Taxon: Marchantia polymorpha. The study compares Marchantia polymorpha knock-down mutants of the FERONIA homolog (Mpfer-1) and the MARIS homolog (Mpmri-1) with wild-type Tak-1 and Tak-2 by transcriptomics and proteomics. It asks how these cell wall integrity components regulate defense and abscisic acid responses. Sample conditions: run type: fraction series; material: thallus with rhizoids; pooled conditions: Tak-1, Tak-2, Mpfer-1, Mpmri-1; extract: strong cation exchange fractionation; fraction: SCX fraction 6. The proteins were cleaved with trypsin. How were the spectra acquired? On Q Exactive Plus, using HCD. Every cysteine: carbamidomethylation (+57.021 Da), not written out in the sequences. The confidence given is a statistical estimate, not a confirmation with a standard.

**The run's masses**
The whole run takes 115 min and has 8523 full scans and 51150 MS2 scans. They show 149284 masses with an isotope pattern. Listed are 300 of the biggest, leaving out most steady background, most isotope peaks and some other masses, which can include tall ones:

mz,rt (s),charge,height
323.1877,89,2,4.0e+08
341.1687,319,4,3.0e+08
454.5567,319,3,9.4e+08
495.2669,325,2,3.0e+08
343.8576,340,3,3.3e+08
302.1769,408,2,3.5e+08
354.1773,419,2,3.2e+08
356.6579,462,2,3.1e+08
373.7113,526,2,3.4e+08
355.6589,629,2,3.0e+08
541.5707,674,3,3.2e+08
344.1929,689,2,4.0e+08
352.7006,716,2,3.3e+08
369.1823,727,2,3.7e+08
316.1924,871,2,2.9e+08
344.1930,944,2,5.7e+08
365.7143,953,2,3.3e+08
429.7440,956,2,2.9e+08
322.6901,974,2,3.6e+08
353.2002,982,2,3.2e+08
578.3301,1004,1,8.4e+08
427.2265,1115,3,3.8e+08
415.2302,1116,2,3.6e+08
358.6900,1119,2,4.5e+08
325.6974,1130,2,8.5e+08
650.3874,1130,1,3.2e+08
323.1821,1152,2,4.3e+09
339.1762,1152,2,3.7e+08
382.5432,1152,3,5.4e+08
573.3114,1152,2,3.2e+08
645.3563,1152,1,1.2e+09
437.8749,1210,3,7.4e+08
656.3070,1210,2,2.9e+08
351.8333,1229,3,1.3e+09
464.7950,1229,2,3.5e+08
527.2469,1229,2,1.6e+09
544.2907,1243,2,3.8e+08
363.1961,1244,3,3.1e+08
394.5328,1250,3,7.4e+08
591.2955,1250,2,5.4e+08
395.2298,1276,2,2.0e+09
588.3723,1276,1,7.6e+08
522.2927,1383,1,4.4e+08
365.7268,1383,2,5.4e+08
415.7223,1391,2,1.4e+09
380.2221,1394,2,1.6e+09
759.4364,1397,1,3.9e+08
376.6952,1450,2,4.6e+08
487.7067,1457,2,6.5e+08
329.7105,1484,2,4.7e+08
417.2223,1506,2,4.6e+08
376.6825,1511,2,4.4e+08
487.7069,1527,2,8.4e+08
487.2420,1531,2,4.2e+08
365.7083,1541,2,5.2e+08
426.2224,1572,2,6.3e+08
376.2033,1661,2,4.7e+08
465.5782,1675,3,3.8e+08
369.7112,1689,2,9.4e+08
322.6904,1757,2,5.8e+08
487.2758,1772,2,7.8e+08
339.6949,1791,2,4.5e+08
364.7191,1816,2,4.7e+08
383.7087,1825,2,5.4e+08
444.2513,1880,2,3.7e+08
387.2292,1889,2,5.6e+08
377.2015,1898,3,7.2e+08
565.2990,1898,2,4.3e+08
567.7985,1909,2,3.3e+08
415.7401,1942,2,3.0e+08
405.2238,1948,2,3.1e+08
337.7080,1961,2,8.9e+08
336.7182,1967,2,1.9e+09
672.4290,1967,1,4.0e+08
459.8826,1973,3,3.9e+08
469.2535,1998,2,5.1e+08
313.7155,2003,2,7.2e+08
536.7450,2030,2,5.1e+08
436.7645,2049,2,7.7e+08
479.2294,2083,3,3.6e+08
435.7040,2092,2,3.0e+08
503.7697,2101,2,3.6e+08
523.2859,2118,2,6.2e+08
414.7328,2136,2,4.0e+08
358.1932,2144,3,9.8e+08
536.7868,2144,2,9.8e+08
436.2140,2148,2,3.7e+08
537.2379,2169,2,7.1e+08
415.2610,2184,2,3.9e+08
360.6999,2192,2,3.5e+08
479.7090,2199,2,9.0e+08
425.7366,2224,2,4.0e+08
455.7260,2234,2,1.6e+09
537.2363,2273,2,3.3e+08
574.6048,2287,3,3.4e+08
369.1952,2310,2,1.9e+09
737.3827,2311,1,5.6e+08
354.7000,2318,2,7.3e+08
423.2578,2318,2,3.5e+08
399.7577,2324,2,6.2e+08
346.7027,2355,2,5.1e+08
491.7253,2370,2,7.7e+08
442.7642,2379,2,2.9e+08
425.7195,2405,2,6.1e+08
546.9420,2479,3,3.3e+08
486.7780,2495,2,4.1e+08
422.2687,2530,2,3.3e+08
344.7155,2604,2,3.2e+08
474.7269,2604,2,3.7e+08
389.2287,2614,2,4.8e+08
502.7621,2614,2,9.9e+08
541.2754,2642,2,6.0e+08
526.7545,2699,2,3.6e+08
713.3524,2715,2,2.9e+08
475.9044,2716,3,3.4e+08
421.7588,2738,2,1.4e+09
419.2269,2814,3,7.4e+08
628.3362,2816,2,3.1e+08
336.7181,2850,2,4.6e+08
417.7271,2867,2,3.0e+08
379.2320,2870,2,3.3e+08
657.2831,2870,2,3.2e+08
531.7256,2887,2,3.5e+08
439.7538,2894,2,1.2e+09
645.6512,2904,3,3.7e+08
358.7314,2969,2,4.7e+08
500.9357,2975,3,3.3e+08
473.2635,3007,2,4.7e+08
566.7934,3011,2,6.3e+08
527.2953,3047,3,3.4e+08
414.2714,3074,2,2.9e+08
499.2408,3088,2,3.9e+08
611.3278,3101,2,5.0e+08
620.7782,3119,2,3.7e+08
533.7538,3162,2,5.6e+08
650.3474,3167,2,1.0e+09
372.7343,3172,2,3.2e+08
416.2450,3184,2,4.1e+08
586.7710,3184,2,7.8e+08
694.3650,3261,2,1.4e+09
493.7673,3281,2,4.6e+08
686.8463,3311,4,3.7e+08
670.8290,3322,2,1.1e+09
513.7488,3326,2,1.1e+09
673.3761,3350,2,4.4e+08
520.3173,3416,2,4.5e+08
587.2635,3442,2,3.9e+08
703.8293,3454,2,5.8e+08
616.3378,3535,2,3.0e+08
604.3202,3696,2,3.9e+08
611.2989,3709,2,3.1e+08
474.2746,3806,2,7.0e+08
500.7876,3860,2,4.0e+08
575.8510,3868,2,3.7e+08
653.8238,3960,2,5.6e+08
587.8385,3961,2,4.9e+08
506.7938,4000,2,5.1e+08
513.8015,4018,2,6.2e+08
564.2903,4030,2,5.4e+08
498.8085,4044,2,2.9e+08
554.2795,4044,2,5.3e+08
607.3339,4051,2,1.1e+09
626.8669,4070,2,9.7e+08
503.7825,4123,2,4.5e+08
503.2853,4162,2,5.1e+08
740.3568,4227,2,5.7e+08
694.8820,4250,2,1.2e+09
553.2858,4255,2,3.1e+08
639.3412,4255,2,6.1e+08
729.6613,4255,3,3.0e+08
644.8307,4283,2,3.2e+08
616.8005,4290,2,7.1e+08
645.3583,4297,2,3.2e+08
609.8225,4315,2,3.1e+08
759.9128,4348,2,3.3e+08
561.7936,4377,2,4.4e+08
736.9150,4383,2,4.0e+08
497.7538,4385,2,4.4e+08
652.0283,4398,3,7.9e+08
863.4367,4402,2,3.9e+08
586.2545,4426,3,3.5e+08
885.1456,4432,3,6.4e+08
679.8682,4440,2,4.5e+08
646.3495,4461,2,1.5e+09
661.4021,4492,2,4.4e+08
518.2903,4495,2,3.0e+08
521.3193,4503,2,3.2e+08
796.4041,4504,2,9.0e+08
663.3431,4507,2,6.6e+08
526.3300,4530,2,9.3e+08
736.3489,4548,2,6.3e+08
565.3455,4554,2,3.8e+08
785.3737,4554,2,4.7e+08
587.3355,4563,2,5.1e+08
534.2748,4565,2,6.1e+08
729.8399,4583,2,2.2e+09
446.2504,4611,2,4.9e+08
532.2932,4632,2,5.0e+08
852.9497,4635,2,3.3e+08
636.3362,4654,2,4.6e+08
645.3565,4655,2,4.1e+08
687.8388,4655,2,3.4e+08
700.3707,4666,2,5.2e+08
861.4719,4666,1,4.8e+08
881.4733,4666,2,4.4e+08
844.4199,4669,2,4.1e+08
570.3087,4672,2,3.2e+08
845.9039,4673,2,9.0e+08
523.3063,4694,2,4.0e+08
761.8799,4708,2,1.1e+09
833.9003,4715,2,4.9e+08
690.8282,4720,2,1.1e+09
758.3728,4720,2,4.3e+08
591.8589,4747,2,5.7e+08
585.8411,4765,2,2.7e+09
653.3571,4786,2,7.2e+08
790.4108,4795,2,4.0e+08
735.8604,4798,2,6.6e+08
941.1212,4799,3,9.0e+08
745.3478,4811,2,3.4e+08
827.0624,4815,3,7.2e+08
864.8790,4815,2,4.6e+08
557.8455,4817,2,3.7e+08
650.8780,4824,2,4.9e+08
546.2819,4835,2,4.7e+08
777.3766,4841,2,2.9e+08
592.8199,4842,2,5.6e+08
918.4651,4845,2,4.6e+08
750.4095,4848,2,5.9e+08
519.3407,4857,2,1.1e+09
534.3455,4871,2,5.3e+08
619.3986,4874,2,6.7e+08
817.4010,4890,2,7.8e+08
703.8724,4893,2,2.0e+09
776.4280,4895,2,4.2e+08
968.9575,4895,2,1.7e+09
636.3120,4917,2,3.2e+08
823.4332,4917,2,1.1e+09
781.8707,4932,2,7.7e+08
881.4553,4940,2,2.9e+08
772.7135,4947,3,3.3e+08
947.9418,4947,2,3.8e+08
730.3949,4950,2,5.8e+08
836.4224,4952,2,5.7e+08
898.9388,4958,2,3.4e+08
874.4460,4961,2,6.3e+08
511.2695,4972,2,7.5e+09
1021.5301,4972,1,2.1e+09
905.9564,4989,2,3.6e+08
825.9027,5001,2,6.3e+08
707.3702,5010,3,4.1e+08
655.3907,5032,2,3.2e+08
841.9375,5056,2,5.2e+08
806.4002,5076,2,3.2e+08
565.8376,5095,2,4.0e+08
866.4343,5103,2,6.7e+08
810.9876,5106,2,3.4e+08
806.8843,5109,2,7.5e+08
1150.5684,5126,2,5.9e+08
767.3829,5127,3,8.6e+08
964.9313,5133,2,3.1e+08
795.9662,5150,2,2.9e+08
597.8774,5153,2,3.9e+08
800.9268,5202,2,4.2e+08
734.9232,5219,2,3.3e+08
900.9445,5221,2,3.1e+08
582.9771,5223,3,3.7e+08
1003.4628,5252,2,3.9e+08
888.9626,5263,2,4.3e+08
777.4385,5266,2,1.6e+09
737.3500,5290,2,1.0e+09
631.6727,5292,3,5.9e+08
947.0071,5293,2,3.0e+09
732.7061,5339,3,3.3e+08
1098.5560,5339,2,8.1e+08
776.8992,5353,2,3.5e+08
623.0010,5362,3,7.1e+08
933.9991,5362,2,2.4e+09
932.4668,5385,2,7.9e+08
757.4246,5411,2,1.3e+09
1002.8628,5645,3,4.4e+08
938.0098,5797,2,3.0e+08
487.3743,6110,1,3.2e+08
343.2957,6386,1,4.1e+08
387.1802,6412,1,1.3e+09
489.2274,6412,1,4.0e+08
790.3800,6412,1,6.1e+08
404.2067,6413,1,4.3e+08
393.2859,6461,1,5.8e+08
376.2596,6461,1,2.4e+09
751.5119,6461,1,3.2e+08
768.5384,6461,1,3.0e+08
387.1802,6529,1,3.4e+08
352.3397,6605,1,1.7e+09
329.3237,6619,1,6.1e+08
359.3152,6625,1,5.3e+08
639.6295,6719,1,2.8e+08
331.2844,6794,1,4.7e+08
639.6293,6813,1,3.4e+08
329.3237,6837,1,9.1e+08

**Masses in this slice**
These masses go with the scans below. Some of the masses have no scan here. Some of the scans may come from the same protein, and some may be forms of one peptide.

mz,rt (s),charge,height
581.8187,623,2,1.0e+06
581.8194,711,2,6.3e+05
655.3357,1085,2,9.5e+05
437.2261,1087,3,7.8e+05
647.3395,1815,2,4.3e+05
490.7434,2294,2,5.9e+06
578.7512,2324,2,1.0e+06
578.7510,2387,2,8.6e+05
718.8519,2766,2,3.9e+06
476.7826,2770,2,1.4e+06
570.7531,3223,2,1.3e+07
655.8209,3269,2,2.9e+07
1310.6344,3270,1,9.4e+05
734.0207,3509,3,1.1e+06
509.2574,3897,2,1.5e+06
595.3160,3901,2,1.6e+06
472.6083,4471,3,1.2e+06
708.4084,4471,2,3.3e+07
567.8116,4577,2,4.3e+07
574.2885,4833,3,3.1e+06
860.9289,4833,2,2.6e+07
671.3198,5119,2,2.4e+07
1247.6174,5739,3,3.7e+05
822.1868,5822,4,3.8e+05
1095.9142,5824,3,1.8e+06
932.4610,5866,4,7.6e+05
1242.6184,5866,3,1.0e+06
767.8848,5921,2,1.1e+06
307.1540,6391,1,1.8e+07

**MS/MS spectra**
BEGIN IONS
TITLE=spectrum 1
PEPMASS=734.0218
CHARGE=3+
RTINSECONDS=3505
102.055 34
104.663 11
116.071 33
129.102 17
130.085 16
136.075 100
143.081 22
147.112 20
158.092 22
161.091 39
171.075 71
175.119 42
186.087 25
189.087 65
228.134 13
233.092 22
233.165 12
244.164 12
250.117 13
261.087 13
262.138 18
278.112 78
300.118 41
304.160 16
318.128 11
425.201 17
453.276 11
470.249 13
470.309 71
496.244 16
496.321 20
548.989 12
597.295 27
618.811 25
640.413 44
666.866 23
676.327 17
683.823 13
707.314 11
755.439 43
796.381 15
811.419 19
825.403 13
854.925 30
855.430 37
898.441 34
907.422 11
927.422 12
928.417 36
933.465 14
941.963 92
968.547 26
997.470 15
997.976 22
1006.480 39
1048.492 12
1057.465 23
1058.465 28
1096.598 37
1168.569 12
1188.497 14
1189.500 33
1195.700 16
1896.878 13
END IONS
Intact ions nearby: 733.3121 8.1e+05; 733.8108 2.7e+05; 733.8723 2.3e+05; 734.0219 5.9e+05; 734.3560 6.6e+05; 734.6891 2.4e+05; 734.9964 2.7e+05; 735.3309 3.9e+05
Peptide candidates: {"STESSSSSDHVQNVDGLPVVR": "99%"}
From: Uncharacterized protein (AXG93_1513s1000, A0A176W9S0)
Ion assignments: y18^2 (941.963), b2-H2O (171.075), y4 (470.309), b2 (189.087), y6 (640.413), y7 (755.439), y1 (175.119), b3-H2O (300.118), a2 (161.091), y19^2 (1006.480), y16^2 iso1 (855.430), y10 (1096.598), y17^2 (898.441), imm E (102.055), y16^2 (854.925), y9 (968.547), y12^2 (666.866), y19-NH3^2 (997.976), y1-NH3 (158.092), y15^2 (811.419), y11 (1195.700), y19-H2O^2 (997.470), y18-NH3^2 (933.465), int. VQ (228.134), y20-NH3^2 (1048.492), b3 (318.128), y4-NH3 (453.276)

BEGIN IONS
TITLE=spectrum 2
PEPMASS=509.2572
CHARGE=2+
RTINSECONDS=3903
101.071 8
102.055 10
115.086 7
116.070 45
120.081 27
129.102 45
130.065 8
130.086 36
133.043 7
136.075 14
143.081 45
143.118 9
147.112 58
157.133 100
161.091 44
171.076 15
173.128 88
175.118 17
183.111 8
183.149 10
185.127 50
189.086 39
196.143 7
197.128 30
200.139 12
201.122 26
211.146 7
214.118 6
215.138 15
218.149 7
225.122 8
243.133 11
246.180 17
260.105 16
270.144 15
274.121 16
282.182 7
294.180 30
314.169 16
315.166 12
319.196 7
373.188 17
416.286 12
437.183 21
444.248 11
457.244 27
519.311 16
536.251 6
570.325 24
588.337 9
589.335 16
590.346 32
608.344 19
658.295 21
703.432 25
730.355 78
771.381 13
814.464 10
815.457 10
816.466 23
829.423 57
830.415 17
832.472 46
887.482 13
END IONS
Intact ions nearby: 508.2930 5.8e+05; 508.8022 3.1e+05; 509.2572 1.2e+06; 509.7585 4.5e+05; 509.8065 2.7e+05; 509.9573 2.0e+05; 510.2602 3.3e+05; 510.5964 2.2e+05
Peptide candidates: {"STVCLYFK": "98%"}
From: TLDc domain-containing protein (AXG93_3016s1080, A0A176WER2)
Ion assignments: y5 (730.355), y1 (147.112), y6 (829.423), y1-H2O (129.102), a2 (161.091), b2 (189.086), y1-NH3 (130.086), y2 (294.180), imm F (120.081), y3 (457.244), y4 (570.325), int. CLY (437.183), int. VCL (373.188), b2-H2O (171.076), b3-H2O (270.144), imm Y (136.075), imm C(cam) (133.043), int. VCLY (536.251)

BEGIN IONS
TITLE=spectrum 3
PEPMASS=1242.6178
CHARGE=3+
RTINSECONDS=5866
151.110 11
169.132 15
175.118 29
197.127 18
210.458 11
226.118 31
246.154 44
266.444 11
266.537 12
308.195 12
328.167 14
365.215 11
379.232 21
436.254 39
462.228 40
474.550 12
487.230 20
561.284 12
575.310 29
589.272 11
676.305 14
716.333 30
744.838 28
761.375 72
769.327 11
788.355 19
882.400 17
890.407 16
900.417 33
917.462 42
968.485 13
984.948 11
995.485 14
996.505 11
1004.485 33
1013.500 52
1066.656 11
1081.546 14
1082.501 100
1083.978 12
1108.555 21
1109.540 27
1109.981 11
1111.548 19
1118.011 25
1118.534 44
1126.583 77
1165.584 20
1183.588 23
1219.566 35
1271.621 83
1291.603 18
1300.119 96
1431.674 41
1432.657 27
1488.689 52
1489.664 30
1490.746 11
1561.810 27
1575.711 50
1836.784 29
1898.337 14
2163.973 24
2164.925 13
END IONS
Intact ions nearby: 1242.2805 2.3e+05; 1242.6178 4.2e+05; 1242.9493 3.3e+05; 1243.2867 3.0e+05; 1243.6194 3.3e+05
Peptide candidates: {"GGPQFGADGLLIGPPLAPVMGGFSGPDTNSGVGELSEAR as its M+1 isotope": "99%"}
From: TLDc domain-containing protein (AXG93_3016s1080, A0A176WER2)
Ion assignments: y22^2 (1082.501), y27^2 (1300.119), y26^2 (1271.621), b12 (1126.583), y7 (761.375), y15 (1488.689), b11 (1013.500), y16 (1575.711), y2 (246.154), y11 (1118.534), y9 (917.462), y14 (1431.674), y4 (462.228), y12 (1219.566), y10 (1004.485), b10 (900.417), int. PQ (226.118), y14^2 (716.333), y5 (575.310), y1 (175.118), y15^2 (744.838), b17 (1561.810), b12-NH3 (1109.540), y23^2 (1118.011), y22 (2163.973), b13 (1183.588), b12-H2O (1108.555), int. PPLA (379.232), b13-H2O (1165.584), b5 (487.230), y16^2 (788.355), int. PV (197.127), y27-NH3^2 (1291.603), b10-H2O (882.400), y18^2 (890.407), int. PV-CO (169.132), b11-H2O (995.485), int. PVM (328.167), int. PPL (308.195), int. PVMGGF (589.272), b9-H2O (769.327), int. IGPP (365.215)

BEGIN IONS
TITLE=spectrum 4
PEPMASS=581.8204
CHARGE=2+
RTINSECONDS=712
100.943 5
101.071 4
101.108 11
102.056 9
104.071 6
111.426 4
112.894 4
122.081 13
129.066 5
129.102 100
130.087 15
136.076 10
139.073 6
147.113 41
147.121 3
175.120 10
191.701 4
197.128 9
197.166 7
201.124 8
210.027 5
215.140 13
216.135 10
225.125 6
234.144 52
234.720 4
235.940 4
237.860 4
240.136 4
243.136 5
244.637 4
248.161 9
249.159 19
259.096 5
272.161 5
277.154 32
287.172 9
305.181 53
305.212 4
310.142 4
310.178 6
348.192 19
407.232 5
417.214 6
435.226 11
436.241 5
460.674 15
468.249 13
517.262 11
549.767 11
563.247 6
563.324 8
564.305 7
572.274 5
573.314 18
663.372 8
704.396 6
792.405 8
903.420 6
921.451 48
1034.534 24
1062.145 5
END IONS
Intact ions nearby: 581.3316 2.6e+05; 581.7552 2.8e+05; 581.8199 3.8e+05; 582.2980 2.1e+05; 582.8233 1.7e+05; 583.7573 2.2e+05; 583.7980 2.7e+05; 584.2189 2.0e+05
Peptide candidates: {"KIEEVQSTTK": "99%"}
From: RuvB-like helicase (AXG93_2646s1170, A0A176W4Q7)
Ion assignments: y1-H2O (129.102), y8 (921.451), y1 (147.113), y9 (1034.534), p-NH3^2 (573.314), y1-NH3 (130.087), a1 (101.108), imm E (102.056), y2 (248.161), y6 (663.372), y7 (792.405), y5 (564.305), y4 (436.241), imm Q (101.071)

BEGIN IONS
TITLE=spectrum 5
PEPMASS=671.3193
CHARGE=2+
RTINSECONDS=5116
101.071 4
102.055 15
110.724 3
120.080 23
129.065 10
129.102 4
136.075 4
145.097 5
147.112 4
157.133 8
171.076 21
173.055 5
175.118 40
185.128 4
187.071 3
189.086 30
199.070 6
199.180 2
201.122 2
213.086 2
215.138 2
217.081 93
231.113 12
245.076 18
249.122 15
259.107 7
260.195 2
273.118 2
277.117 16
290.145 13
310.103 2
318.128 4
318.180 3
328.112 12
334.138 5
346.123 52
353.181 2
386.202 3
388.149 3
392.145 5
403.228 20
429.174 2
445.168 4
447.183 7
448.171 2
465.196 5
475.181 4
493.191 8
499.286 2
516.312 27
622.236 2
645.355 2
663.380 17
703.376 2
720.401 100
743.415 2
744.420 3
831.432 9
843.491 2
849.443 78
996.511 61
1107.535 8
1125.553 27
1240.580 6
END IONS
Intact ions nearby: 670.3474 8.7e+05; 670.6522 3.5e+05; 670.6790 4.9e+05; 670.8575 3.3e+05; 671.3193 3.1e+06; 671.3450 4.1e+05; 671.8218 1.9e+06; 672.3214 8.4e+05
Peptide candidates: {"TDEFEGFLLDR": "99%"}
From: TLDc domain-containing protein (AXG93_3016s1080, A0A176WER2)
Ion assignments: y6 (720.401), b2 (217.081), y7 (849.443), y8 (996.511), b3 (346.123), y1 (175.118), a2 (189.086), y9 (1125.553), y4 (516.312), imm F (120.080), y3 (403.228), int. DE (245.076), y5 (663.380), int. EF (277.117), imm E (102.055), int. EF-CO (249.122), y2 (290.145), b3-H2O (328.112), y7-H2O (831.432), b4 (493.191), y9-H2O (1107.535), int. EF-H2O (259.107), b2-H2O (199.070), y10 (1240.580), int. DEF (392.145), a4 (465.196), int. FEG (334.138), b4-H2O (475.181), a3 (318.128), int. EG (187.071), int. GFL (318.180), y3-NH3 (386.202), y2-NH3 (273.118), b5 (622.236), y6-NH3 (703.376), y4-NH3 (499.286)

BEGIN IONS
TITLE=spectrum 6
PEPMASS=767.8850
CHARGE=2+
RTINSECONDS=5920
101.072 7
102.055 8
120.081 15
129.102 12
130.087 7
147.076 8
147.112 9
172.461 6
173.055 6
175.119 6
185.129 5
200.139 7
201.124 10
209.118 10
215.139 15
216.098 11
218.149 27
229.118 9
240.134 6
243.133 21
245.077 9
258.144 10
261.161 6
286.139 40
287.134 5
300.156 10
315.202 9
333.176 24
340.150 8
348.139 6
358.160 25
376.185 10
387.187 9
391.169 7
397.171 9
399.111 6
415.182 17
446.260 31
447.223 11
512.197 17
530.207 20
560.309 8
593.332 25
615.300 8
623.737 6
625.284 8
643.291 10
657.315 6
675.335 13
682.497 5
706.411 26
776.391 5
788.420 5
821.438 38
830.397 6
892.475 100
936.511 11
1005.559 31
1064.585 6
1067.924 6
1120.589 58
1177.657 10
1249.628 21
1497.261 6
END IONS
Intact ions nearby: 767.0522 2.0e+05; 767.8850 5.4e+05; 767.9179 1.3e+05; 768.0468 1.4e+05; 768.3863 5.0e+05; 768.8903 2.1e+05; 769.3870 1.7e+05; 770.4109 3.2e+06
Peptide candidates: {"GDLEDIADLFLDAK": "99%"}
From: RuvB-like helicase (AXG93_2646s1170, A0A176W4Q7)
Ion assignments: y8 (892.475), y10 (1120.589), b3 (286.139), y7 (821.438), y9 (1005.559), y4 (446.260), y2 (218.149), y6 (706.411), int. DLE (358.160), y5 (593.332), y3 (333.176), y11 (1249.628), int. LE (243.133), b5 (530.207), b4 (415.182), b5-H2O (512.197), imm F (120.081), int. LE-CO (215.139), y1-H2O (129.102), int. ADLF (447.223), int. DIA (300.156), a3 (258.144), y2-NH3 (201.124), b6 (643.291), int. DLF (376.185), a4 (387.187), int. DL (229.118), b4-H2O (397.171), int. ED (245.077), y1 (147.112), imm E (102.055), a6 (615.300), b6-H2O (625.284), int. DLE-H2O (340.150), y2-H2O (200.139), y1-NH3 (130.087), b2 (173.055), int. LF (261.161), int. IA (185.129)

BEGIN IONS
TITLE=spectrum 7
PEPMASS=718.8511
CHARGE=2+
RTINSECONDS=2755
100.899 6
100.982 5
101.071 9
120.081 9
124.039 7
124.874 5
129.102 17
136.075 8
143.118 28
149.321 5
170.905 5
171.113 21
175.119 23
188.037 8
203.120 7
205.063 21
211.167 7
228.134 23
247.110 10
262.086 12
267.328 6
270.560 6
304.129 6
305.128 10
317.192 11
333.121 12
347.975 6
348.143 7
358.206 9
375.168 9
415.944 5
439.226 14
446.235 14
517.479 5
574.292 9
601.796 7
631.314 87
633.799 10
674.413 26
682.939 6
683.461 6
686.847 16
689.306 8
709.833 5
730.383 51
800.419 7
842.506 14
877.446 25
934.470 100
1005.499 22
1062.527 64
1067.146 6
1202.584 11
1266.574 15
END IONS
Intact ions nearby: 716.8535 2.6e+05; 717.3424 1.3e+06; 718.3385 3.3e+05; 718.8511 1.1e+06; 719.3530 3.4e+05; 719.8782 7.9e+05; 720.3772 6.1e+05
Peptide candidates: {"AVGM(+15.99)GAGFVGQEAAR": "99%"}
From: RuvB-like helicase (AXG93_2646s1170, A0A176W4Q7)
Ion assignments: y9 (934.470), y6 (631.314), y11 (1062.527), y7 (730.383), a2 (143.118), y8 (877.446), y1 (175.119), b3 (228.134), y10 (1005.499), b2 (171.113), int. GM(+15.99) (205.063), p-CH4SO^2 (686.847), y13 (1266.574), y8^2 (439.226), y4 (446.235), int. GM(+15.99)G (262.086), int. GM(+15.99)GA (333.121), y13-CH4SO (1202.584), y3 (317.192), y13^2 (633.799), imm Q (101.071), b4 (375.168), imm F (120.081), y5 (574.292), b8-H2O (689.306), y13-CH4SO^2 (601.796), int. VGM(+15.99) (304.129), p-H2O^2 (709.833)

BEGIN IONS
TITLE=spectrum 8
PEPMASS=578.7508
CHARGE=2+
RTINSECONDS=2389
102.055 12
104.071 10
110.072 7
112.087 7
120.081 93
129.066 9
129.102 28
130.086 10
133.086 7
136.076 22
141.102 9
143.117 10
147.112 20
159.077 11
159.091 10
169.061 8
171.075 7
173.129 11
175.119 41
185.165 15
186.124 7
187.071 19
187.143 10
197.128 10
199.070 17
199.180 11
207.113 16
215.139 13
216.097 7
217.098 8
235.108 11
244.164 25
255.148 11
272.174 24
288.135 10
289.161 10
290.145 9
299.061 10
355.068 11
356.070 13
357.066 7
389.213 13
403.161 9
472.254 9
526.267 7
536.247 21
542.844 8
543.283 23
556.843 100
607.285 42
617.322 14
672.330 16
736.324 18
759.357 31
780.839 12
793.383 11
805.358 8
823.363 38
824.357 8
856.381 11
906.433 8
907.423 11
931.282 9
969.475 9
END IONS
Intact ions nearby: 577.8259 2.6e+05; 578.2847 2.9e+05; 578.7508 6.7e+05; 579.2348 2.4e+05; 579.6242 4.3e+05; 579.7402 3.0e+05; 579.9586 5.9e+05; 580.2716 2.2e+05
Peptide candidates: {"EGFSEAM(+15.99)VDR": "99%"}
From: TLDc domain-containing protein (AXG93_3016s1080, A0A176WER2)
Ion assignments: imm F (120.081), y5 (607.285), y1 (175.119), y7 (823.363), y7-CH4SO (759.357), y5-CH4SO (543.283), y4 (536.247), b2 (187.071), y6 (736.324), y6-CH4SO (672.330), y3 (389.213), a1 (102.055), a2 (159.077), y2 (290.145), b4-H2O (403.161), y8-CH4SO (906.433), b2-H2O (169.061), imm R-NH3 (112.087)

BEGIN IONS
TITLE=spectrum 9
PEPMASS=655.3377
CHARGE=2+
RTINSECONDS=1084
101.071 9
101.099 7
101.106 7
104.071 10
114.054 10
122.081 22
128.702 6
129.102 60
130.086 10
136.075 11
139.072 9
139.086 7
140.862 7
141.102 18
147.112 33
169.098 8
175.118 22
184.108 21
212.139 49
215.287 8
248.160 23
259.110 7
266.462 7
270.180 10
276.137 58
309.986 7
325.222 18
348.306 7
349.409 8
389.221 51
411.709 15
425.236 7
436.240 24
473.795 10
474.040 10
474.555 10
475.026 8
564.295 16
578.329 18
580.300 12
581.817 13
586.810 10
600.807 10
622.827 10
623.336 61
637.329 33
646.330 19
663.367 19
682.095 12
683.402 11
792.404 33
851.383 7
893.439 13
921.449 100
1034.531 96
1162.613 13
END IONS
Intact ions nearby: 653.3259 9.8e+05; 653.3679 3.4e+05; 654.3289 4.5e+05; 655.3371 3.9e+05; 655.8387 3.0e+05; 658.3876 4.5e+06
Against scan 4, the neutral mass is about 147.03 Da heavier. Recurring here: that scan's y1, y2, y4, y5, y6, y7, y8 and y9.
Peptide candidates: {"M(+15.99)KIEEVQSTTK": "99%"}
From: RuvB-like helicase (AXG93_2646s1170, A0A176W4Q7)
Ion assignments: y8 (921.449), y9 (1034.531), p-CH4SO^2 (623.336), y1-H2O (129.102), b2 (276.137), b3 (389.221), b2-CH4SO (212.139), y1 (147.112), y7 (792.404), y4 (436.240), y2 (248.160), y6 (663.367), p-H2O^2 (646.330), b3-CH4SO (325.222), y5 (564.295), y10^2 (581.817), y1-NH3 (130.086), imm Q (101.071), b2-NH3 (259.110), imm K (101.106)

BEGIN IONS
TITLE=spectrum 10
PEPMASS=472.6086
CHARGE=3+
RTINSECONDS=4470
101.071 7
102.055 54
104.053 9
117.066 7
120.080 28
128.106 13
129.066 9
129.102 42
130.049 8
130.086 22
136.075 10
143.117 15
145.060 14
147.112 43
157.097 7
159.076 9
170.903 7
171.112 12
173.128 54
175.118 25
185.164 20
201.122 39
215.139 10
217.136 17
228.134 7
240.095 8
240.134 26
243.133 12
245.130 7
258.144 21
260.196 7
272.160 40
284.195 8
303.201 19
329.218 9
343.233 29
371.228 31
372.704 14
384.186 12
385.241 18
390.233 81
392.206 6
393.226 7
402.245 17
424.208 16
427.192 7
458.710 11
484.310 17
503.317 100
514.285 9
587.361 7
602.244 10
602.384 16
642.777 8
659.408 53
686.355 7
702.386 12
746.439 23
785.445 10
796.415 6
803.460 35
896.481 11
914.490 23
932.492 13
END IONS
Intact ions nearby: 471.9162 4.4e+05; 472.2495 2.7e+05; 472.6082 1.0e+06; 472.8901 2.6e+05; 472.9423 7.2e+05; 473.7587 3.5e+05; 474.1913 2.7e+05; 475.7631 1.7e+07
Peptide candidates: {"VTGLIEGSGVISGVK": "99%"}
From: TLDc domain-containing protein (AXG93_3016s1080, A0A176WER2)
Ion assignments: y5 (503.317), y4 (390.233), imm E (102.055), a2 (173.128), y7 (659.408), y1 (147.112), y1-H2O (129.102), int. TGL (272.160), b2 (201.122), y9 (803.460), b4 (371.228), a4 (343.233), b3-H2O (240.134), y10-H2O (914.490), y8 (746.439), y1-NH3 (130.086), b3 (258.144), y3 (303.201), int. TGLI (385.241), b5 (484.310), y6 (602.384), int. GL-CO (143.117), int. GS (145.060), y10 (932.492), int. IE (243.133), int. GL (171.112), y9-H2O (785.445), int. IE-CO (215.139), y11-H2O^2 (514.285), int. TG (159.076), int. GLI (284.195), y9-H2O^2 (393.226), int. GS-CO (117.066), int. GV (157.097), b9-H2O (796.415)

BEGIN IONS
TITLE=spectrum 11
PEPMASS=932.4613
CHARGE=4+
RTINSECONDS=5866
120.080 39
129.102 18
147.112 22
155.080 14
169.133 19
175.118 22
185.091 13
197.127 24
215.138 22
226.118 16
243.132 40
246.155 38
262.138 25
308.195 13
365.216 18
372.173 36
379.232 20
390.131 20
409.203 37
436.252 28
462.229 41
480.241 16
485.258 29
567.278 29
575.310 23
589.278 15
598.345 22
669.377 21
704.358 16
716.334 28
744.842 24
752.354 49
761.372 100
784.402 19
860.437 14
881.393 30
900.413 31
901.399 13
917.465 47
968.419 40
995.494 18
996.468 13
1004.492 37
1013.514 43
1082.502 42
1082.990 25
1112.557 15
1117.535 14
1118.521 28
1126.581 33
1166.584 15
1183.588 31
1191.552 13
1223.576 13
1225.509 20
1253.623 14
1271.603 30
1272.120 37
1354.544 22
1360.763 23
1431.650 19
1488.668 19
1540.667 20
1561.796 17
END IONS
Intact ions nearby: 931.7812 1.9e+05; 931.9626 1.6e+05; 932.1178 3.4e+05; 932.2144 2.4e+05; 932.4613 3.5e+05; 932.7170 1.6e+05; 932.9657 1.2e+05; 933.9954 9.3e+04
Peptide candidates: {"GGPQFGADGLLIGPPLAPVMGGFSGPDTNSGVGELSEAR as its M+2 isotope": "90%"}
From: TLDc domain-containing protein (AXG93_3016s1080, A0A176WER2)
Ion assignments: y7 (761.372), y9 (917.465), b11 (1013.514), y22^2 (1082.502), y4 (462.229), int. EL (243.132), imm F (120.080), y2 (246.155), y10 (1004.492), b12 (1126.581), b13 (1183.588), b10 (900.413), y18-H2O^2 (881.393), y26^2 (1271.603), y11 (1118.521), y14^2 (716.334), y15^2 (744.842), int. PV (197.127), y5 (575.310), int. EL-CO (215.138), y1 (175.118), int. PPLA (379.232), int. PV-CO (169.133), y15 (1488.668), y14 (1431.650), b11-H2O (995.494), int. IGPP (365.216), b17 (1561.796), y6 (704.358), int. PQ (226.118), int. PVMGGF (589.278), b13-NH3 (1166.584), y8 (860.437), int. GP (155.080), int. PPL (308.195), b11-NH3 (996.468)

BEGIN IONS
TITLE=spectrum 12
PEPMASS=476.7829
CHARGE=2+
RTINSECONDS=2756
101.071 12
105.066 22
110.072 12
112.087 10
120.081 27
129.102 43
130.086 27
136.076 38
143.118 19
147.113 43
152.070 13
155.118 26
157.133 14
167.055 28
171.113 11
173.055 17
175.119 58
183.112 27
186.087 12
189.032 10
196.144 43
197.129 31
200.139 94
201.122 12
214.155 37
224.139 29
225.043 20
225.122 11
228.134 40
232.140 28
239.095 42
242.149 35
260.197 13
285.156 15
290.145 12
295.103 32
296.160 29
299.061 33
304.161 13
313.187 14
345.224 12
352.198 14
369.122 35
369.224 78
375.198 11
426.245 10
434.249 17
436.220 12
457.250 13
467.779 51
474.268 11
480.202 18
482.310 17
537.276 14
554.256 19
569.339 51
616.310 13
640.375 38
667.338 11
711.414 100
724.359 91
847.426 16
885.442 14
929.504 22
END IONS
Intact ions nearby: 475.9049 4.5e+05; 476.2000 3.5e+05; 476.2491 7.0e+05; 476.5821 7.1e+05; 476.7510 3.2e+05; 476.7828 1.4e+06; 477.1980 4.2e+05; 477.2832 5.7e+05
Peptide candidates: {"QLAASLPPR": "99%"}
From: TLDc domain-containing protein (AXG93_3016s1080, A0A176WER2)
Ion assignments: y7 (711.414), y3 (369.224), y1 (175.119), y5 (569.339), p-H2O^2 (467.779), y6 (640.375), a2 (214.155), b2 (242.149), b2-H2O (224.139), b3-NH3 (296.160), y4 (482.310), b3 (313.187), y3-NH3 (352.198), a1 (101.071), b2-NH3 (225.122), imm R-NH3 (112.087)

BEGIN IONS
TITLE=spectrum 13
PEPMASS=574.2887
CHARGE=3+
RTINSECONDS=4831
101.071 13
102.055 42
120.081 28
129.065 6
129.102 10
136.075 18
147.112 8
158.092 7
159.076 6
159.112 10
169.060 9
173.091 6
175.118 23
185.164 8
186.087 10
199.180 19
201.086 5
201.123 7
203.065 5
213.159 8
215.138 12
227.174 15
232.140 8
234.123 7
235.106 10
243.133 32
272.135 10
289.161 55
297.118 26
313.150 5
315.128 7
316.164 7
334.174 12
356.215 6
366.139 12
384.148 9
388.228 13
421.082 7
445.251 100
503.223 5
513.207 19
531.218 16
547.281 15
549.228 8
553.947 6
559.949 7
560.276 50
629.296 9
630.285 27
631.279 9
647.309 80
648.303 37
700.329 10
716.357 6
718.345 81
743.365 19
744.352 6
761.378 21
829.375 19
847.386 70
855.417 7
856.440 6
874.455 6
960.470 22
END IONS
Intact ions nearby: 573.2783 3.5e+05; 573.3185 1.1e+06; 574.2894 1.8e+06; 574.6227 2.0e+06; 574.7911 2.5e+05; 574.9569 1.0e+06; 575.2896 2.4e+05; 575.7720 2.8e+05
Peptide candidates: {"EGQSFVLLEASDGVGGR": "99%"}
From: TLDc domain-containing protein (AXG93_3016s1080, A0A176WER2)
Ion assignments: y5 (445.251), y8 (718.345), y7 (647.309), y9 (847.386), y3 (289.161), y6 (560.276), a1 (102.055), int. LE (243.133), imm F (120.081), b6-H2O (630.285), b3-H2O (297.118), y1 (175.118), y10 (960.470), b7 (761.378), y9-H2O (829.375), b7-H2O (743.365), int. LL-CO (199.180), b5-H2O (531.218), int. LL (227.174), y4 (388.228), imm Q (101.071), int. LE-CO (215.138), int. SFV (334.174), int. SF (235.106), int. GQ (186.087), y8-H2O (700.329), y3-NH3 (272.135), b2-H2O (169.060), y7-H2O (629.296), b4-H2O (384.148), int. VL-CO (185.164), int. VL (213.159), y2 (232.140), b5 (549.228), b3 (315.128), y1-NH3 (158.092), int. SFV-H2O (316.164), b7-NH3 (744.352), int. EA-CO (173.091), a2 (159.076), b8 (874.455), int. LLE (356.215), int. SD (203.065), int. EA (201.086)

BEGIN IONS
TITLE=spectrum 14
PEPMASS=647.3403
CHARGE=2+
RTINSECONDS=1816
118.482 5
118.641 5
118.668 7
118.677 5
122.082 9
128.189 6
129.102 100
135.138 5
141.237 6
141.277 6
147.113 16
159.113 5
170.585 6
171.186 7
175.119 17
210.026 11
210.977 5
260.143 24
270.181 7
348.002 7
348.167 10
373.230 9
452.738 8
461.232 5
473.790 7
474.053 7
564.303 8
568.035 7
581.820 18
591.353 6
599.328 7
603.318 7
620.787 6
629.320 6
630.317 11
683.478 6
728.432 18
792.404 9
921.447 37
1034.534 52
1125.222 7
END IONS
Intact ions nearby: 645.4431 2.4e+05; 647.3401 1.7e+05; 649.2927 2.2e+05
Compared with scan 9, this peptide measures about 15.99 Da lighter. The peaks in common include that scan's y1, y5, y7, y8, y9 and y10^2. Moved by the same mass: scan 9's b2 to 260.143, b3 to 373.230.
Peptide candidates: {"MKIEEVQSTTK": "99%"}
From: RuvB-like helicase (AXG93_2646s1170, A0A176W4Q7)
Ion assignments: y1-H2O (129.102), y9 (1034.534), y8 (921.447), b2 (260.143), y10^2 (581.820), y1 (147.113), b3 (373.230), y7 (792.404), y5 (564.303), y8^2 (461.232)

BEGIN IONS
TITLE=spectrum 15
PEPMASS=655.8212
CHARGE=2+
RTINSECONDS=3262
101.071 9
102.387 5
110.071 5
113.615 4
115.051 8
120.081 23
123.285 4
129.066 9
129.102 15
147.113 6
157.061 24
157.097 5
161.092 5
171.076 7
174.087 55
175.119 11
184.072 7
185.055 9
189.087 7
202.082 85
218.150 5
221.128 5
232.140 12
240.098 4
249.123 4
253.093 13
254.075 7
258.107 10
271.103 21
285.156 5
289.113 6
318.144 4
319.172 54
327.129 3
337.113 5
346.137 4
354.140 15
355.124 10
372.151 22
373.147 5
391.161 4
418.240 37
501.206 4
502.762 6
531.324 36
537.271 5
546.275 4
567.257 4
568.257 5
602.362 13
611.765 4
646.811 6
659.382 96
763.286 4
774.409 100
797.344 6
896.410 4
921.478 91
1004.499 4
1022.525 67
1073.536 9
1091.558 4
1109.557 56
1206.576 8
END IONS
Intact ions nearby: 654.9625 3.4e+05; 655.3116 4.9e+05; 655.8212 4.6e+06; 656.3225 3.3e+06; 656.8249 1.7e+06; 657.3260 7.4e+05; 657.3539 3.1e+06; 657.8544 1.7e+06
Peptide candidates: {"NSSTFDGALVSGR": "99%"}
From: TLDc domain-containing protein (AXG93_3016s1080, A0A176WER2)
Ion assignments: y8 (774.409), y7 (659.382), y9 (921.478), b2 (202.082), y10 (1022.525), y11 (1109.557), a2 (174.087), y3 (319.172), y4 (418.240), y5 (531.324), imm F (120.081), b4-H2O (372.151), b3-H2O (271.103), y6 (602.362), y2 (232.140), y1 (175.119), b2-NH3 (185.055), int. GA (129.066), int. GA-CO (101.071), int. ST (189.087), int. ST-H2O (171.076), b2-H2O (184.072), y10-H2O^2 (502.762), p-H2O^2 (646.811), b3 (289.113), int. TF-CO (221.128), int. ST-CO (161.092), int. TF (249.123), y11-H2O^2 (546.275), b8-NH3 (763.286), int. FDGA (391.161)

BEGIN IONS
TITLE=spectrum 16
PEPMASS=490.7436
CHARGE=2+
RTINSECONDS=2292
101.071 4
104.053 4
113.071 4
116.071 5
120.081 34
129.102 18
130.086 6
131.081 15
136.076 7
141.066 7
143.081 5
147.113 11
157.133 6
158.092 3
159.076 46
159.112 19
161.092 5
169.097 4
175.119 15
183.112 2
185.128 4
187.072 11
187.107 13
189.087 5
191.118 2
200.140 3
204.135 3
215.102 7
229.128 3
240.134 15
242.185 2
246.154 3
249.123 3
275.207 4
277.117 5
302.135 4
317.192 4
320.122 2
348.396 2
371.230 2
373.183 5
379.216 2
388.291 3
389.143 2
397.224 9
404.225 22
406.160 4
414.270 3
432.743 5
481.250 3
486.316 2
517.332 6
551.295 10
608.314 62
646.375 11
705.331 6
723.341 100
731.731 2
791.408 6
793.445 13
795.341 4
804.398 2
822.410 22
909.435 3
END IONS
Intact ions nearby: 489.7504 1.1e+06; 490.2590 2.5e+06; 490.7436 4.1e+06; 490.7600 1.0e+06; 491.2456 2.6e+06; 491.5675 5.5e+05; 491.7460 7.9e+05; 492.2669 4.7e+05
Peptide candidates: {"ASVDGFSAAR": "99%"}
From: TLDc domain-containing protein (AXG93_3016s1080, A0A176WER2)
Ion assignments: y7 (723.341), y6 (608.314), b2 (159.076), imm F (120.081), y4 (404.225), y8 (822.410), int. SV-CO (159.112), a2 (131.081), b3-H2O (240.134), y1 (175.119), int. SV (187.107), y5 (551.295), int. VD (215.102), b2-H2O (141.066), y7-H2O (705.331), int. AA (143.081), int. SVD (302.135), y3 (317.192), int. SV-H2O (169.097), y9 (909.435), y2 (246.154), y2-NH3 (229.128), y1-NH3 (158.092), y8-H2O (804.398), int. DGF (320.122)
Probable second peptide in the scan: DAFEELKK [z=2] - y1 (147.113), b2 (187.072), y2 (275.207), y3 (388.291), y4 (517.332), y5 (646.375), y6 (793.445)

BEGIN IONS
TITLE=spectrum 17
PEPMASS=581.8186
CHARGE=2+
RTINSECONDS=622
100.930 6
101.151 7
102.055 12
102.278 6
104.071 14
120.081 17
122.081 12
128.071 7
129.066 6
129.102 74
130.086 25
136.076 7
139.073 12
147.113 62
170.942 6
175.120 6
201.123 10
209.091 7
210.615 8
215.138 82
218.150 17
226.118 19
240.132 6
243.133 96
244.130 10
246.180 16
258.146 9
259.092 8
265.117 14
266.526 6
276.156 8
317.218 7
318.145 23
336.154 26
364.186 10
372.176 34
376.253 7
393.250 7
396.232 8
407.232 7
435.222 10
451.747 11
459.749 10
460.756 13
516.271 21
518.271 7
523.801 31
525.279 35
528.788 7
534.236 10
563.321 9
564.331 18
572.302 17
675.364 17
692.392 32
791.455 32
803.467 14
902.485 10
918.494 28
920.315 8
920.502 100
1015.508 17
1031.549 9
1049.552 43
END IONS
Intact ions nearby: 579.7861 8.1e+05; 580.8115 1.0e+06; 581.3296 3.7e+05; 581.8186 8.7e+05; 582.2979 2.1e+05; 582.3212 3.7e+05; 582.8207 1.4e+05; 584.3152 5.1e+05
Peptide candidates: {"IEEVQSTTKK": "99%"}
From: RuvB-like helicase (AXG93_2646s1170, A0A176W4Q7)
Ion assignments: y8 (920.502), b2 (243.133), a2 (215.138), y1-H2O (129.102), y1 (147.113), y9 (1049.552), y9^2 (525.279), b3 (372.176), y6 (692.392), y7 (791.455), y1-NH3 (130.086), y9-H2O^2 (516.271), y5 (564.331), y6-NH3 (675.364), y8^2 (460.756), imm E (102.055), y8-H2O^2 (451.747), y8-H2O (902.485), y9-H2O (1031.549), int. EE (259.092), y7^2 (396.232), y3 (376.253)

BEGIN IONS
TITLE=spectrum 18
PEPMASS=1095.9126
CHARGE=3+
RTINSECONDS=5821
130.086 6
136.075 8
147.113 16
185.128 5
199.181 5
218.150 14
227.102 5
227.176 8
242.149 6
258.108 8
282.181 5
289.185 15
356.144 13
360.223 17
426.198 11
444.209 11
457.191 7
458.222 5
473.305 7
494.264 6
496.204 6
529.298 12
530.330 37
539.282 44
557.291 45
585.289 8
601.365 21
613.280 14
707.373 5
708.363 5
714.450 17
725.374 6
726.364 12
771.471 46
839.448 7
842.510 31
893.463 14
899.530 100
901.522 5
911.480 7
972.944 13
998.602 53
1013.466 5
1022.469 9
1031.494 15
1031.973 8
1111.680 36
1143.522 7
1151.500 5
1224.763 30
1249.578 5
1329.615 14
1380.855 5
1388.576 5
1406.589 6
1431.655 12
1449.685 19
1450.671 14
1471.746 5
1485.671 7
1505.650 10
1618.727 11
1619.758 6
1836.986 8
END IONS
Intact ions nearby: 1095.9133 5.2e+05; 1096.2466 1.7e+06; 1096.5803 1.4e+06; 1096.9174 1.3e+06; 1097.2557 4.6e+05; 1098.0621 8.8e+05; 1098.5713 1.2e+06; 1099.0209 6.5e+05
Peptide candidates: {"IAEGSVPASVSSSNYPEETGVIIVGAGLAGLAAAK": "99%"}
From: TLDc domain-containing protein (AXG93_3016s1080, A0A176WER2)
Ion assignments: y11 (899.530), y12 (998.602), y9 (771.471), b6 (557.291), b6-H2O (539.282), y6 (530.330), y13 (1111.680), y10 (842.510), y14 (1224.763), y7 (601.365), b15 (1449.685), y4 (360.223), y8 (714.450), y1 (147.113), y3 (289.185), b10-H2O (893.463), int. PEETGV (613.280), y2 (218.150), int. PEE (356.144), a6 (529.298), imm Y (136.075), int. AEG (258.108), int. II (227.176), int. PEET (457.191), y5 (473.305), b10 (911.480), y1-NH3 (130.086), b8 (725.374), int. AGL (242.149), b8-H2O (707.373), b5 (458.222), b2 (185.128), int. II-CO (199.181), y16 (1380.855), int. PE (227.102)

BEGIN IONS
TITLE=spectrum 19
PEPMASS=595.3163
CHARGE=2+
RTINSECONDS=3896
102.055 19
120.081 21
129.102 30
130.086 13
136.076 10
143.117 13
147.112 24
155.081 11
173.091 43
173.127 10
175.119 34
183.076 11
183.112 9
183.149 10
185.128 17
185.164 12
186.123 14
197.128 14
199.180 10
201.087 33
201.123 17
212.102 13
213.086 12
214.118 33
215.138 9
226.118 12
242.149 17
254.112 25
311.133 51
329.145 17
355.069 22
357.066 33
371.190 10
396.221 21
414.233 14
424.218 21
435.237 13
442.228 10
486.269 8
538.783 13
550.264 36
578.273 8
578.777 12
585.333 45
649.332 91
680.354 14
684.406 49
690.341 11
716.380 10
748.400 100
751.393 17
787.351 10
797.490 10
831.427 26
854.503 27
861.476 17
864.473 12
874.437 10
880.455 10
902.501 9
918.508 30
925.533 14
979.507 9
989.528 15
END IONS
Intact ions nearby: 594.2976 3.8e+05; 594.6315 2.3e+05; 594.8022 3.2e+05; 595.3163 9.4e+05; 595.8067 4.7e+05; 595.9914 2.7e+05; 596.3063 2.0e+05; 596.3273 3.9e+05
Peptide candidates: {"EAAGLVVDM(+15.99)IR": "99%"}
From: RuvB-like helicase (AXG93_2646s1170, A0A176W4Q7)
Ion assignments: y6 (748.400), y5 (649.332), b4-H2O (311.133), y6-CH4SO (684.406), y5-CH4SO (585.333), a2 (173.091), y4 (550.264), y1 (175.119), b2 (201.087), y8 (918.508), y8-CH4SO (854.503), b3-H2O (254.112), b5-H2O (424.218), a1 (102.055), y7 (861.476), b4 (329.145), int. AGL (242.149), a5 (414.233), y3 (435.237), b2-H2O (183.076), b5 (442.228), y7-CH4SO (797.490), y9-H2O^2 (486.269)

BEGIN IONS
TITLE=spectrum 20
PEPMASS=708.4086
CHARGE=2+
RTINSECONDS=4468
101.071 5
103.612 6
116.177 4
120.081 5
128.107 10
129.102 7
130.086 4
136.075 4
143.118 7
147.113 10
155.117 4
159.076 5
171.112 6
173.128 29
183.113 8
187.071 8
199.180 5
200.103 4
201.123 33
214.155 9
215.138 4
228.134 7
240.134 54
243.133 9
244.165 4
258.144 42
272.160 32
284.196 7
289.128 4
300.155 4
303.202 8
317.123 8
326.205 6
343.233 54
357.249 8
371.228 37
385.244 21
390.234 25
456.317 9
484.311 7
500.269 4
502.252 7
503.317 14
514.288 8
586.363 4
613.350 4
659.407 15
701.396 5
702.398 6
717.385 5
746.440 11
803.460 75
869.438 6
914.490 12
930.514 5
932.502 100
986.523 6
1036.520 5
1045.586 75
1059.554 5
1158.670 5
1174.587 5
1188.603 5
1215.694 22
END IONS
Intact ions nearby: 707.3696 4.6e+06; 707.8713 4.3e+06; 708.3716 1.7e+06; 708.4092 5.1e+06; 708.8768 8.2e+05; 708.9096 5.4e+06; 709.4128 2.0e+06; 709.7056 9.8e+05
The same neutral mass as scan 10, at another charge and at about the same time. Shared peaks include that scan's y1, y3, y4, y5, y7, y8, y9 and y10.
Peptide candidates: {"VTGLIEGSGVISGVK": "99%"}
From: TLDc domain-containing protein (AXG93_3016s1080, A0A176WER2)
Ion assignments: y10 (932.502), y11 (1045.586), y9 (803.460), a4 (343.233), b3-H2O (240.134), b3 (258.144), b4 (371.228), b2 (201.123), int. TGL (272.160), a2 (173.128), y4 (390.234), y13 (1215.694), int. TGLI (385.244), y7 (659.407), y5 (503.317), y10-H2O (914.490), y8 (746.440), y1 (147.113), a5 (456.317), int. IE (243.133), y11-H2O^2 (514.288), b2-H2O (183.113), int. EG (187.071), y3 (303.202), int. GLI (284.196), int. GL-CO (143.118), b5 (484.311), y1-H2O (129.102), int. GL (171.112), int. TG (159.076), y12 (1158.670), y1-NH3 (130.086), int. IEG (300.155), int. IE-CO (215.138), b6 (613.350)

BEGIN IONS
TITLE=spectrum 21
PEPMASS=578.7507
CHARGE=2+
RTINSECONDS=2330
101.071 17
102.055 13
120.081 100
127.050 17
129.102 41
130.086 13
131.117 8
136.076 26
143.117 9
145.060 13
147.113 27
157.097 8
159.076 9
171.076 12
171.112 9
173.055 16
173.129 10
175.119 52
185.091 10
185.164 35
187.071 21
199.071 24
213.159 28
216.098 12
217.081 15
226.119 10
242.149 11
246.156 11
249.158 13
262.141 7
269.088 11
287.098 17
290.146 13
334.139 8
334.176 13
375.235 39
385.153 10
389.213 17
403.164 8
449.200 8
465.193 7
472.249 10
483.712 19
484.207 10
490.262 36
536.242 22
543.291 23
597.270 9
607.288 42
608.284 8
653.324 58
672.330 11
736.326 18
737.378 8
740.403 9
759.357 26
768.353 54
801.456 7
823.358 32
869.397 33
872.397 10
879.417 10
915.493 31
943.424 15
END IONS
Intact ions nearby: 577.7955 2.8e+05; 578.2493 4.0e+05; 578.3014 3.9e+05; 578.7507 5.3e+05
Same precursor as scan 8. Shared peaks include that scan's b2, y1, y2, y3, y5, y6 and y7.
Peptide candidates: {"EGFSEAM(+15.99)VDR": "99%"}
From: TLDc domain-containing protein (AXG93_3016s1080, A0A176WER2)
Ion assignments: imm F (120.081), y1 (175.119), y5 (607.288), y7 (823.358), y7-CH4SO (759.357), b2 (187.071), y6 (736.326), y3 (389.213), y2 (290.146), a1 (102.055), y6-CH4SO (672.330), y4-CH4SO (472.249), a2 (159.076), b3 (334.139), b4-H2O (403.164)

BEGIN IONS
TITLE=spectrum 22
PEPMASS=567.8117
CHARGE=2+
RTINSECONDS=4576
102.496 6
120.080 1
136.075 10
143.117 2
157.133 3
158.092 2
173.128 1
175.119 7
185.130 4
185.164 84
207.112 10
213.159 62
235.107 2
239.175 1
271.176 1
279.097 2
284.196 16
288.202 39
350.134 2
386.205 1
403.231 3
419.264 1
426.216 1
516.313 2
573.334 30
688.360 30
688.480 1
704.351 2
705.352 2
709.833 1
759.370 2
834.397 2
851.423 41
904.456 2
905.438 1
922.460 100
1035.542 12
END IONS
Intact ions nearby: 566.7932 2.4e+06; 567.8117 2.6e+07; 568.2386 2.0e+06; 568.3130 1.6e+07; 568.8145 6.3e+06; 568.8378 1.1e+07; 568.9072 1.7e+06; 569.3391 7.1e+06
Peptide candidates: {"VLAYDGLDLR": "99%"}
From: TLDc domain-containing protein (AXG93_3016s1080, A0A176WER2)
Ion assignments: y8 (922.460), a2 (185.164), b2 (213.159), y7 (851.423), y2 (288.202), y5 (573.334), y6 (688.360), b3 (284.196), y9 (1035.542), imm Y (136.075), int. AY-CO (207.112), y1 (175.119), y3 (403.231), int. AY (235.107), int. AYD (350.134), y7-NH3 (834.397), int. YD (279.097), y4 (516.313), y1-NH3 (158.092), y8-H2O (904.456), y7^2 (426.216), y3-NH3 (386.205), y8-NH3 (905.438), y2-NH3 (271.176)

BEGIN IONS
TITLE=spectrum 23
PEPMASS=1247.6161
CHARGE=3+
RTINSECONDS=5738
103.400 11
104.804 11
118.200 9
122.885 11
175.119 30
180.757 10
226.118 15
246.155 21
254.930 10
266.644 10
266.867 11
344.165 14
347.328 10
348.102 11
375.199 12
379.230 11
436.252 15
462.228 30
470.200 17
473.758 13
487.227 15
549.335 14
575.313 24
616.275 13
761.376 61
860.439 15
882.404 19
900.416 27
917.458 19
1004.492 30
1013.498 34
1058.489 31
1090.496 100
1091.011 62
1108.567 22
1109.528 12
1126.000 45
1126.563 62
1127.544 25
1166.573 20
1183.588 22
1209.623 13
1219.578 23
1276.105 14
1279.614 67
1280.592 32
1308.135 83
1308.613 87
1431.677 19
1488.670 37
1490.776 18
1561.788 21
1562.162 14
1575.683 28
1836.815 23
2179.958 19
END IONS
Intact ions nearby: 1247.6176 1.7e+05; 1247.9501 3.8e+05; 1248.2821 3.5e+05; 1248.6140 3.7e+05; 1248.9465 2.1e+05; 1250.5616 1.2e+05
Peptide candidates: {"GGPQFGADGLLIGPPLAPVM(+15.99)GGFSGPDTNSGVGELSEAR": "99%"}
From: TLDc domain-containing protein (AXG93_3016s1080, A0A176WER2)
Ion assignments: y22^2 (1090.496), y27^2 (1308.135), y26^2 (1279.614), b12 (1126.563), y7 (761.376), y23^2 (1126.000), y15 (1488.670), b11 (1013.498), y22-CH4SO^2 (1058.489), y10 (1004.492), y4 (462.228), y1 (175.119), y16 (1575.683), b10 (900.416), y5 (575.313), y12 (1219.578), y19 (1836.815), b13 (1183.588), b12-H2O (1108.567), y2 (246.155), b13-NH3 (1166.573), y9 (917.458), b10-H2O (882.404), y22 (2179.958), y14 (1431.677), b16 (1490.776), b5-NH3 (470.200), int. PQ (226.118), b5 (487.227), y8 (860.439), y6-NH3^2 (344.165), y3 (375.199), int. PPLA (379.230)

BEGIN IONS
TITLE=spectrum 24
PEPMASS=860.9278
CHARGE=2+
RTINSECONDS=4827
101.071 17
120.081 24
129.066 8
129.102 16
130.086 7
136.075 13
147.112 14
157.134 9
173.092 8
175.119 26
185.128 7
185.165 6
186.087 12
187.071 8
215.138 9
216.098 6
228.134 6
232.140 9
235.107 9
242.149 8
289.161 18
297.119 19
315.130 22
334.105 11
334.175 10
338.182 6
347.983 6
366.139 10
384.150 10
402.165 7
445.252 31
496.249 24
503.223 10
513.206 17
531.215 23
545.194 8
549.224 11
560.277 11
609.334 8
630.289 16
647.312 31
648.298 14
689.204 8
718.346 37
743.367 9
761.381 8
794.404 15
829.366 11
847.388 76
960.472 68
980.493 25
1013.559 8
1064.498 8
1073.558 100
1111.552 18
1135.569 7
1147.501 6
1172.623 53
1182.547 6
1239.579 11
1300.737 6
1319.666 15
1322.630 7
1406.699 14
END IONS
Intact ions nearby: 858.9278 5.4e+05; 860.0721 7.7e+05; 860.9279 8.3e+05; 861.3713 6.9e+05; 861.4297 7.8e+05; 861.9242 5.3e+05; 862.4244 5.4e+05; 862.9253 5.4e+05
Same neutral mass as scan 13, at another charge and at about the same time. The peaks in common include that scan's y2, y3, y5, y6, y7, y8, y9 and y10.
Peptide candidates: {"EGQSFVLLEASDGVGGR": "99%"}
From: TLDc domain-containing protein (AXG93_3016s1080, A0A176WER2)
Ion assignments: y11 (1073.558), y9 (847.388), y10 (960.472), y12 (1172.623), y8 (718.346), y7 (647.312), y5 (445.252), y1 (175.119), imm F (120.081), b5-H2O (531.215), b3 (315.130), b3-H2O (297.119), y3 (289.161), imm Q (101.071), b6-H2O (630.289), b6 (648.298), int. GQ (186.087), y6 (560.277), b5 (549.224), int. SFV (334.175), b4-H2O (384.150), int. SF (235.107), y2 (232.140), b7-H2O (743.367), b2 (187.071), b7 (761.381), b4 (402.165), int. QS (216.098)

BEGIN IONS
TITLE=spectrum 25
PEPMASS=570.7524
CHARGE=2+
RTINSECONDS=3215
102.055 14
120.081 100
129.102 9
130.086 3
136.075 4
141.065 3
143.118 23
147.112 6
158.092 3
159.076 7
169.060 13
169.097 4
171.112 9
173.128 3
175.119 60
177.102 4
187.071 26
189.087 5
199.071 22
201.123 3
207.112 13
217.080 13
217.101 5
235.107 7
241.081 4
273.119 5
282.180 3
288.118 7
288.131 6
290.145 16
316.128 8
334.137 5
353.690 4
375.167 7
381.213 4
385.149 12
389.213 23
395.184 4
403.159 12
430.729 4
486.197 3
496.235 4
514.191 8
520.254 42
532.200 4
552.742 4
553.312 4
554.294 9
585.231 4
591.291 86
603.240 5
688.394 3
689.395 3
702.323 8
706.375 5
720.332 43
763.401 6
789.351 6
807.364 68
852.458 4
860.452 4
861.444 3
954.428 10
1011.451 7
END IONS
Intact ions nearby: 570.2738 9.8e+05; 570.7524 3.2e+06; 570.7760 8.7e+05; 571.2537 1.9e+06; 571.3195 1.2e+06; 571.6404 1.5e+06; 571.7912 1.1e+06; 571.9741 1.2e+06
Against scan 21, the neutral mass is about 16.00 Da lighter. The peaks in common include scan 21's b2, b3, y1, y2 and y3. Shifted by that mass: that scan's y5 to 591.291, y6 to 720.332, y7 to 807.364.
Peptide candidates: {"EGFSEAMVDR": "99%"}
From: TLDc domain-containing protein (AXG93_3016s1080, A0A176WER2)
Ion assignments: imm F (120.081), y5 (591.291), y7 (807.364), y1 (175.119), y6 (720.332), y4 (520.254), b2 (187.071), y3 (389.213), int. SE-H2O (199.071), y2 (290.145), a1 (102.055), int. FS-CO (207.112), b2-H2O (169.060), int. SE (217.080), b4-H2O (403.159), y8 (954.428), b3-H2O (316.128), y6-H2O (702.323), int. SEA (288.118), a2 (159.076), y9 (1011.451), int. FS (235.107), y7-H2O (789.351), int. SE-CO (189.087), b6-H2O (603.240), y2-NH3 (273.119), b3 (334.137), b5-H2O (532.200), y7-H2O^2 (395.184), y1-NH3 (158.092)
Probable second peptide in the scan: AVEEEEKEKEDTPGPLDSFK [z=4] - y1 (147.112), b2 (171.112), y3 (381.213), y4 (496.235), y6 (706.375), y7 (763.401), y8 (860.452)

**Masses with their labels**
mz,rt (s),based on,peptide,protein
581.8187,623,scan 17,IEEVQSTTKK,RuvB-like helicase (A0A176W4Q7)
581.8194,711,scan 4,KIEEVQSTTK,RuvB-like helicase (A0A176W4Q7)
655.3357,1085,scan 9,M(+15.99)KIEEVQSTTK,RuvB-like helicase (A0A176W4Q7)
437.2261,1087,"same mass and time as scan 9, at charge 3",M(+15.99)KIEEVQSTTK,RuvB-like helicase (A0A176W4Q7)
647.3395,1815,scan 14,MKIEEVQSTTK,RuvB-like helicase (A0A176W4Q7)
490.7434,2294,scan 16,ASVDGFSAAR,TLDc domain-containing protein (A0A176WER2)
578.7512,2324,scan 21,EGFSEAM(+15.99)VDR,TLDc domain-containing protein (A0A176WER2)
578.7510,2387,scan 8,EGFSEAM(+15.99)VDR,TLDc domain-containing protein (A0A176WER2)
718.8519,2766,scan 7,AVGM(+15.99)GAGFVGQEAAR,RuvB-like helicase (A0A176W4Q7)
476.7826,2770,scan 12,QLAASLPPR,TLDc domain-containing protein (A0A176WER2)
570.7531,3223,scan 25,EGFSEAMVDR,TLDc domain-containing protein (A0A176WER2)
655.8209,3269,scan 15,NSSTFDGALVSGR,TLDc domain-containing protein (A0A176WER2)
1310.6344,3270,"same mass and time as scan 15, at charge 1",NSSTFDGALVSGR,TLDc domain-containing protein (A0A176WER2)
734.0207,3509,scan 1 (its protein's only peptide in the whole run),STESSSSSDHVQNVDGLPVVR,Uncharacterized protein (A0A176W9S0) (rests on one peptide)
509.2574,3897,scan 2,STVCLYFK,TLDc domain-containing protein (A0A176WER2)
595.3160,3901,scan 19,EAAGLVVDM(+15.99)IR,RuvB-like helicase (A0A176W4Q7)
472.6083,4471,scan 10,VTGLIEGSGVISGVK,TLDc domain-containing protein (A0A176WER2)
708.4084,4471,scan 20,VTGLIEGSGVISGVK,TLDc domain-containing protein (A0A176WER2)
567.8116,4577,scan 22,VLAYDGLDLR,TLDc domain-containing protein (A0A176WER2)
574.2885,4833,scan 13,EGQSFVLLEASDGVGGR,TLDc domain-containing protein (A0A176WER2)
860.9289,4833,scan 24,EGQSFVLLEASDGVGGR,TLDc domain-containing protein (A0A176WER2)
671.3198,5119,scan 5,TDEFEGFLLDR,TLDc domain-containing protein (A0A176WER2)
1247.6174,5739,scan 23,GGPQFGADGLLIGPPLAPVM(+15.99)GGFSGPDTNSGVGELSEAR,TLDc domain-containing protein (A0A176WER2)
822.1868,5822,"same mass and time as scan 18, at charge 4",IAEGSVPASVSSSNYPEETGVIIVGAGLAGLAAAK,TLDc domain-containing protein (A0A176WER2)
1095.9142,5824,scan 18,IAEGSVPASVSSSNYPEETGVIIVGAGLAGLAAAK,TLDc domain-containing protein (A0A176WER2)
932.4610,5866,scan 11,GGPQFGADGLLIGPPLAPVMGGFSGPDTNSGVGELSEAR as its M+2 isotope,TLDc domain-containing protein (A0A176WER2)
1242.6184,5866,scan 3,GGPQFGADGLLIGPPLAPVMGGFSGPDTNSGVGELSEAR as its M+1 isotope,TLDc domain-containing protein (A0A176WER2)
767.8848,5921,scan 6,GDLEDIADLFLDAK,RuvB-like helicase (A0A176W4Q7)
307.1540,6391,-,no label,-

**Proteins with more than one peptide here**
- Scans 2, 3, 5, 8, 10, 11, 12, 13, 15, 16, 18, 20, 21, 22, 23, 24 and 25: 11 peptides of TLDc domain-containing protein (AXG93_3016s1080, A0A176WER2). These scans cover residues 114-123, 199-237, 344-378, 383-399, 402-412, 427-436, 510-519, 566-574, 582-596, 638-645 and 763-775 of its 791 residues.
- Scans 4, 6, 7, 9, 14, 17 and 19: 6 peptides of RuvB-like helicase (AXG93_2646s1170, A0A176W4Q7). These scans cover residues 1-12, 32-57 and 427-440 of its 456 residues.